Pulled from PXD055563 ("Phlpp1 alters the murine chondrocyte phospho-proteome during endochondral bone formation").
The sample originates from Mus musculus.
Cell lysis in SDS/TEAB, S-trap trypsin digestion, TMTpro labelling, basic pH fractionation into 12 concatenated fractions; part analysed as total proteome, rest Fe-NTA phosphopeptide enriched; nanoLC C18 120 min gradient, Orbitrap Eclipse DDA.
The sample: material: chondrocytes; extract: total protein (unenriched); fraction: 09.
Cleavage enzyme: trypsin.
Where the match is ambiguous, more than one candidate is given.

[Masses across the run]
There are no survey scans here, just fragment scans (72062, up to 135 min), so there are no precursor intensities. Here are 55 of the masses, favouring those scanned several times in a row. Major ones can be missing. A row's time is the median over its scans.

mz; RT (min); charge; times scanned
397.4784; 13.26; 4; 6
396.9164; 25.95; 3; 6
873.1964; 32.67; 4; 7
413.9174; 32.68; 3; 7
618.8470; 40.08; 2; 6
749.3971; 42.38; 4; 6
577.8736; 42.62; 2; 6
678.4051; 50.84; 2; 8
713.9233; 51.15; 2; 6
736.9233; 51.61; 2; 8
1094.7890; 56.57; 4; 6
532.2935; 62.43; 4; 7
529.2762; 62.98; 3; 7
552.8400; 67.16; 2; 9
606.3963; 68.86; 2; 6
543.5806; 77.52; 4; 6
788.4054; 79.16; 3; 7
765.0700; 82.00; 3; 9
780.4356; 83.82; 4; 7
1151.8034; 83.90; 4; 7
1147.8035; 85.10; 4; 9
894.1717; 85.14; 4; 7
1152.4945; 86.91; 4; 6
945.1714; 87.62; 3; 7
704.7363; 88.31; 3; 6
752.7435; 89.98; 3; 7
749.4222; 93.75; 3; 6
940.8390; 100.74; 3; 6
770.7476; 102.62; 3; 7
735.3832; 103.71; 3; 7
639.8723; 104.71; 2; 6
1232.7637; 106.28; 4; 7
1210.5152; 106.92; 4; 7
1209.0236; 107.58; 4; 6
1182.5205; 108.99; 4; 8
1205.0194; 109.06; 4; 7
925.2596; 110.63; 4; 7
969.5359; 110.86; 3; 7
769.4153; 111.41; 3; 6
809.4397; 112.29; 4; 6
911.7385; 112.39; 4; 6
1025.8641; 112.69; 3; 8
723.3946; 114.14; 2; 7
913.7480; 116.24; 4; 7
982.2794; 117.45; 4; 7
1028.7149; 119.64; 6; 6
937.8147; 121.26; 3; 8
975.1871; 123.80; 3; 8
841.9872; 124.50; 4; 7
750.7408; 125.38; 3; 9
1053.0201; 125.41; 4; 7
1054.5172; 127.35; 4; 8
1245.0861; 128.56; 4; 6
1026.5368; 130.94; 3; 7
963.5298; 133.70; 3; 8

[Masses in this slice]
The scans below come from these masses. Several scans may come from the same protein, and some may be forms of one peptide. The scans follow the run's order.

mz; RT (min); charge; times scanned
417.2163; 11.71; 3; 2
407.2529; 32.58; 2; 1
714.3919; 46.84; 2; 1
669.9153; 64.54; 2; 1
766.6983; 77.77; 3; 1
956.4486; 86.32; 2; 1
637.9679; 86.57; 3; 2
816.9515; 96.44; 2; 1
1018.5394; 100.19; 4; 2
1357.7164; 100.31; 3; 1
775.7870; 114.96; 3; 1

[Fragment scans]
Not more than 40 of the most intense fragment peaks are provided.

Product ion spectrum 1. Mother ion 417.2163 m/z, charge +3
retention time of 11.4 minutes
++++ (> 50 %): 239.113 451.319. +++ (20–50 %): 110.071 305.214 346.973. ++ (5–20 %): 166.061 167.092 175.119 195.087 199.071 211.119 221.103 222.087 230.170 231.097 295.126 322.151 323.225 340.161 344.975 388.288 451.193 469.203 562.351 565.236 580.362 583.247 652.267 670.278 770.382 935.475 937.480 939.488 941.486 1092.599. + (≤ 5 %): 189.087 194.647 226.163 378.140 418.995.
Assignment: THTENSEK[TMTpro]
Reliability: confident
Source protein: Golgi resident protein GCP60 (Acbd3, Q8BMP6)
Fragment matches:
ion	m/z
immonium H	110.071
a2+	211.119
b2-H2O+	221.103
y1++	226.163
int TE	231.097
b2+	239.113
cleaved tag	305.214
b3-H2O+	322.151
b3+	340.161
b4-H2O+	451.193
y1+	451.319
b4+	469.203
y2-H2O+	562.351
b5-H2O+	565.236
y2+	580.362
b5+	583.247
b6-H2O+	652.267
b6+	670.278

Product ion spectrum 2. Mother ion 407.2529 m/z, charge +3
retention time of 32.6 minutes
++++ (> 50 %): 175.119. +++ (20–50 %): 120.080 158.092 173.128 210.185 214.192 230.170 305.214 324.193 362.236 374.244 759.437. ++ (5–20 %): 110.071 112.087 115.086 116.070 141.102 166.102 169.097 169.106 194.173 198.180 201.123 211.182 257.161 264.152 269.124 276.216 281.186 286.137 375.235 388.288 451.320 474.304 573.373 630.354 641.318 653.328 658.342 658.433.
Assignment: [TMTpro]-RGEVVTVR
Reliability: confident
Source protein: Golgi resident protein GCP60 (Acbd3, Q8BMP6)
Fragment matches:
ion	m/z
immonium R-NH3	112.087
y1-NH3+	158.092
y1+	175.119
y2-NH3+	257.161
cleaved tag	305.214
b3++	324.193
y3+	375.235
y4+	474.304
y5+	573.373
b3-NH3+	630.354
y7+	759.437

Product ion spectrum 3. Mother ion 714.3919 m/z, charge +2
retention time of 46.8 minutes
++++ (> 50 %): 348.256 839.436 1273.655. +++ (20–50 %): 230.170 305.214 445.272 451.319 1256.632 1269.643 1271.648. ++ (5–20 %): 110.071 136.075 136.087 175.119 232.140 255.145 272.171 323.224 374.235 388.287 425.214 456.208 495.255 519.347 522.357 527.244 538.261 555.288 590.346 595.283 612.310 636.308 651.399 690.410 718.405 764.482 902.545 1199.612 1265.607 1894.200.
Assignment: [TMTpro]-C[Trioxidation]AHIEAK[TMTpro]
Reliability: tentative
Source protein: Nucleosome assembly protein 1-like 4 (Nap1l4, Q78ZA7), if the peptide is right
Fragment matches:
ion	m/z
immonium H	110.071
cleaved tag	305.214
y4-NH3++	374.235
y1+	451.319
b1+	456.208
y2+	522.357
b2+	527.244
a3+	636.308
y3+	651.399
y4+	764.482

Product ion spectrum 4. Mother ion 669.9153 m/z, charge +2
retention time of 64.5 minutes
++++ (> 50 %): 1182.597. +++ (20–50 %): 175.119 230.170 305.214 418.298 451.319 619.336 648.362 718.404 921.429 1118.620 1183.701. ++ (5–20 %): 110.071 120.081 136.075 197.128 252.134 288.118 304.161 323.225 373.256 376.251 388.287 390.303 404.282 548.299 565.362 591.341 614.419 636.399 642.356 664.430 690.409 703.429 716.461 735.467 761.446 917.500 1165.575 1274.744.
Assignment: [TMTpro]-GIEAVGGK[TMTpro]
Reliability: leaning
Fragment matches:
ion	m/z
cleaved tag	305.214
y1+	451.319
y3+	565.362
y4+	664.430
y5+	735.467

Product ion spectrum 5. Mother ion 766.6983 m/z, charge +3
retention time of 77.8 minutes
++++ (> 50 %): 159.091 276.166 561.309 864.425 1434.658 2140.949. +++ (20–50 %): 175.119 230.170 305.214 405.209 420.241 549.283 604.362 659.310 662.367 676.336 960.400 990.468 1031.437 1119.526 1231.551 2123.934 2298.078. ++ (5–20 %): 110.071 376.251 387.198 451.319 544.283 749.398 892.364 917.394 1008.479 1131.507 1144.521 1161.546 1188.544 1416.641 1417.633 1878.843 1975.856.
Assignment: [TMTpro]-DELSDWSLAGEDDRETR
Reliability: confident
Source protein: RNA-binding protein FXR1 (Fxr1, Q61584)
Fragment matches:
ion	m/z
immonium W	159.091
y1+	175.119
y2+	276.166
cleaved tag	305.214
y3-H2O+	387.198
y3+	405.209
b1+	420.241
y4-NH3+	544.283
b2+	549.283
y4+	561.309
y5-NH3+	659.310
b3+	662.367
y5+	676.336
b4+	749.398
b5+	864.425
y8-NH3+	960.400
y9-NH3+	1031.437
b7-H2O+	1119.526
y10-NH3+	1144.521
y10+	1161.546
y11-NH3+	1231.551
y12-H2O+	1416.641
y12-NH3+	1417.633
y12+	1434.658
y16+	1878.843
parent+	2298.078

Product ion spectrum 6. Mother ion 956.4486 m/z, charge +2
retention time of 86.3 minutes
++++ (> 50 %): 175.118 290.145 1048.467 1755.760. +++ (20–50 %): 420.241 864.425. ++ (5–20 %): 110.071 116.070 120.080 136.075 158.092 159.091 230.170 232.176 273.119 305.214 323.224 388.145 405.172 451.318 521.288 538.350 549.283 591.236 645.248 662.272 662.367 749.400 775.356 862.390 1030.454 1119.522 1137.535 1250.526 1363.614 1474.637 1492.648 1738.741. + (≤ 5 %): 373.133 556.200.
Compared with scan 5, the neutral mass is about 386.19 Da lighter. Recurring here: that scan's b1+, b2+, b3+, b4+, b5+ and y1+. Shifted by that mass: scan 5's y5+ to 290.145 (y2+ here), y10+ to 775.356 (y7+ here), y12+ to 1048.467 (y9+ here), y16+ to 1492.648 (y13+ here).
Assignment: [TMTpro]-DELSDWSLAGEDDR
Reliability: confident
Source protein: RNA-binding protein FXR1 (Fxr1, Q61584)
Fragment matches:
ion	m/z
y1-NH3+	158.092
immonium W	159.091
y1+	175.118
y2-NH3+	273.119
y2+	290.145
cleaved tag	305.214
int AGED	373.133
y3-NH3+	388.145
y3+	405.172
b1+	420.241
a2+	521.288
b2+	549.283
y5+	591.236
y6-NH3+	645.248
y6+	662.272
b3+	662.367
b4+	749.400
y7+	775.356
y8+	862.390
b5+	864.425
y9-H2O+	1030.454
y9+	1048.467
b7-H2O+	1119.522
b7+	1137.535
y11+	1250.526
y12+	1363.614
y13-H2O+	1474.637
y13+	1492.648

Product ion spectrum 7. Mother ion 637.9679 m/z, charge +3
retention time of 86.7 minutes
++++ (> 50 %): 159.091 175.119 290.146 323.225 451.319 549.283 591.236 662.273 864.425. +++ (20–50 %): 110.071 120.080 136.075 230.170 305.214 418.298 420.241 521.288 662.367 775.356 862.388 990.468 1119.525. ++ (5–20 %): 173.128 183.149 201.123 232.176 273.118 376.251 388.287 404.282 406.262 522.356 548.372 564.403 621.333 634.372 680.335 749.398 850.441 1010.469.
The same neutral mass as scan 6, at another charge and at about the same time. Recurring here: that scan's b4+, b5+, y1+, y2+, y5+, y6+, y7+ and y8+.
Assignment: [TMTpro]-DELSDWSLAGEDDR
Reliability: confident
Source protein: RNA-binding protein FXR1 (Fxr1, Q61584)
Fragment matches:
ion	m/z
immonium W	159.091
int LS-CO	173.128
y1+	175.119
int LS	201.123
y2-NH3+	273.118
y2+	290.146
cleaved tag	305.214
b1+	420.241
a2+	521.288
b2+	549.283
y5+	591.236
a3+	634.372
y6+	662.273
b3+	662.367
b4+	749.398
y7+	775.356
y8+	862.388
b5+	864.425
b7-H2O+	1119.525

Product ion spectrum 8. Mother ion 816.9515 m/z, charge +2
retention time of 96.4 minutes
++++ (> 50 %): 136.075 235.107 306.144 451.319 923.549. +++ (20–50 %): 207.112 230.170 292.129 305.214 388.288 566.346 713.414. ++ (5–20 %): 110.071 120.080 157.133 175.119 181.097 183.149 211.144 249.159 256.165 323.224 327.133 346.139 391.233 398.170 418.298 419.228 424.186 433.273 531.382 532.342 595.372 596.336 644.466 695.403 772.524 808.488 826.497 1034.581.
Assignment: YAALYQPLFDK[TMTpro]
Reliability: confident
Source protein: Nucleosome assembly protein 1-like 4 (Nap1l4, Q78ZA7)
Fragment matches:
ion	m/z
immonium F	120.080
immonium Y	136.075
int PL-CO	183.149
a2+	207.112
int PL	211.144
b2+	235.107
int AAL	256.165
int YQ	292.129
cleaved tag	305.214
b3+	306.144
a4+	391.233
b4+	419.228
y1+	451.319
y2+	566.346
y3-H2O+	695.403
y3+	713.414
y4-H2O+	808.488
y4+	826.497
y5+	923.549
y6-NH3+	1034.581

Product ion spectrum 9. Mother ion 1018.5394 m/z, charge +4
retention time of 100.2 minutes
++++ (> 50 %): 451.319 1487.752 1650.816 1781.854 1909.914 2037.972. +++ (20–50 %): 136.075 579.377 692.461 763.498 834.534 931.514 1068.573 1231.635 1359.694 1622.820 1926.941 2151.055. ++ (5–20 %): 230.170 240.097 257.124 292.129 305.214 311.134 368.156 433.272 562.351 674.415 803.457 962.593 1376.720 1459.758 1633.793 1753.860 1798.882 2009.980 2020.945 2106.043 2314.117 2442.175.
Assignment: [TMTpro]-QLQEQHYQQYMQQLYQVQLAQQQAALQK[TMTpro]
Reliability: confident
Source protein: Golgi resident protein GCP60 (Acbd3, Q8BMP6)
Fragment matches:
ion	m/z
immonium Y	136.075
int QQ	257.124
int YQ	292.129
cleaved tag	305.214
b1+	433.272
y1+	451.319
y2-NH3+	562.351
y2+	579.377
b3+	674.415
y3+	692.461
y4+	763.498
b4+	803.457
y5+	834.534
b5+	931.514
y6+	962.593
b6+	1068.573
b7+	1231.635
b8+	1359.694
a9+	1459.758
b9+	1487.752
a10+	1622.820
b10-NH3+	1633.793
b10+	1650.816
a11+	1753.860
b11+	1781.854
b12+	1909.914
a13+	2009.980
b13-NH3+	2020.945
b13+	2037.972
b14+	2151.055
b15+	2314.117
b16+	2442.175

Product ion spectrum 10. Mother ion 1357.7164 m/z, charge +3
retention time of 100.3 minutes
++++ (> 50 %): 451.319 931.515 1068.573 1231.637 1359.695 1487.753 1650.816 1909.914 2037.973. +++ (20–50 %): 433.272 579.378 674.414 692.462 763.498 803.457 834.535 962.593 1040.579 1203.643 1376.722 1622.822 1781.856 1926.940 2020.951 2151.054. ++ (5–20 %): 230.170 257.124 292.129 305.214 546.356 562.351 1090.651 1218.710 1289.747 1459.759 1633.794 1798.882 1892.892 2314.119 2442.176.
The same neutral mass as scan 9, at another charge and at about the same time. The peaks in common include that scan's b15+, b16+, y1+, y2+, y3+, y4+, y5+ and y6+.
Assignment: [TMTpro]-QLQEQHYQQYMQQLYQVQLAQQQAALQK[TMTpro]
Reliability: confident
Source protein: Golgi resident protein GCP60 (Acbd3, Q8BMP6)
Fragment matches:
ion	m/z
int QQ	257.124
int YQ	292.129
cleaved tag	305.214
b1+	433.272
y1+	451.319
b2+	546.356
y2-NH3+	562.351
y2+	579.378
b3+	674.414
y3+	692.462
y4+	763.498
b4+	803.457
y5+	834.535
b5+	931.515
y6+	962.593
a6+	1040.579
b6+	1068.573
y7+	1090.651
a7+	1203.643
y8+	1218.710
b7+	1231.637
y9+	1289.747
b8+	1359.695
a9+	1459.759
b9+	1487.753
a10+	1622.822
b10-NH3+	1633.794
b10+	1650.816
b11+	1781.856
b12-NH3+	1892.892
b12+	1909.914
b13-NH3+	2020.951
b13+	2037.973
b14+	2151.054
b15+	2314.119
b16+	2442.176

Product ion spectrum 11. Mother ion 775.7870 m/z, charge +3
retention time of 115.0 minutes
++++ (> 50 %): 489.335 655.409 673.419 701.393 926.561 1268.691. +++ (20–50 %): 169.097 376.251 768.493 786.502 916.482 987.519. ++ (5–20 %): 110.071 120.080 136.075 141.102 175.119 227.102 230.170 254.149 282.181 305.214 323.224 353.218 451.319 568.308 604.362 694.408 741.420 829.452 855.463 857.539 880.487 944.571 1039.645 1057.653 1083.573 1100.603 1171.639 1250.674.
Assignment: [TMTpro]-ALPSLASLPALASQPALASSR
Reliability: confident
Source protein: TBC1 domain family member 4 (Tbc1d4, Q8BYJ6)
Fragment matches:
ion	m/z
int PA-CO	141.102
int PA	169.097
y1+	175.119
int LPA	282.181
cleaved tag	305.214
int PALA	353.218
b1+	376.251
b2+	489.335
int PALASQ	568.308
b4-H2O+	655.409
b4+	673.419
y7+	701.393
b5-H2O+	768.493
b5+	786.502
y8+	829.452
b6+	857.539
y9+	916.482
b7-H2O+	926.561
b7+	944.571
y10+	987.519
b8-H2O+	1039.645
b8+	1057.653
y11-NH3+	1083.573
y11+	1100.603
y12+	1171.639
y13-H2O+	1250.674
y13+	1268.691

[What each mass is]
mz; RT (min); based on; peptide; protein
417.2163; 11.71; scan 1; THTENSEK[TMTpro]; Acbd3
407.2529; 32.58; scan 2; [TMTpro]-RGEVVTVR; Acbd3
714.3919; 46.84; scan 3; [TMTpro]-C[Trioxidation]AHIEAK[TMTpro] (only a guess); Nap1l4, if the peptide is right
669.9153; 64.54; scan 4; [TMTpro]-GIEAVGGK[TMTpro] (uncertain); -
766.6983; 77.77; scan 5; [TMTpro]-DELSDWSLAGEDDRETR; Fxr1
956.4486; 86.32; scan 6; [TMTpro]-DELSDWSLAGEDDR; Fxr1
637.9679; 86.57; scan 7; [TMTpro]-DELSDWSLAGEDDR; Fxr1
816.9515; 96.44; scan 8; YAALYQPLFDK[TMTpro]; Nap1l4
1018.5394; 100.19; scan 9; [TMTpro]-QLQEQHYQQYMQQLYQVQLAQQQAALQK[TMTpro]; Acbd3
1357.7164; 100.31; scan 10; [TMTpro]-QLQEQHYQQYMQQLYQVQLAQQQAALQK[TMTpro]; Acbd3
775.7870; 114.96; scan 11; [TMTpro]-ALPSLASLPALASQPALASSR; Tbc1d4

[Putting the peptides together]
- Scans 1, 2, 9 and 10: 3 peptides of Golgi resident protein GCP60 (Acbd3, Q8BMP6). These scans cover residues 276-303, 337-344 and 396-403 of its 525 residues.
- Scans 5, 6 and 7: 2 peptides of RNA-binding protein FXR1 (Fxr1, Q61584). These scans cover residues 446-462 of its 677 residues.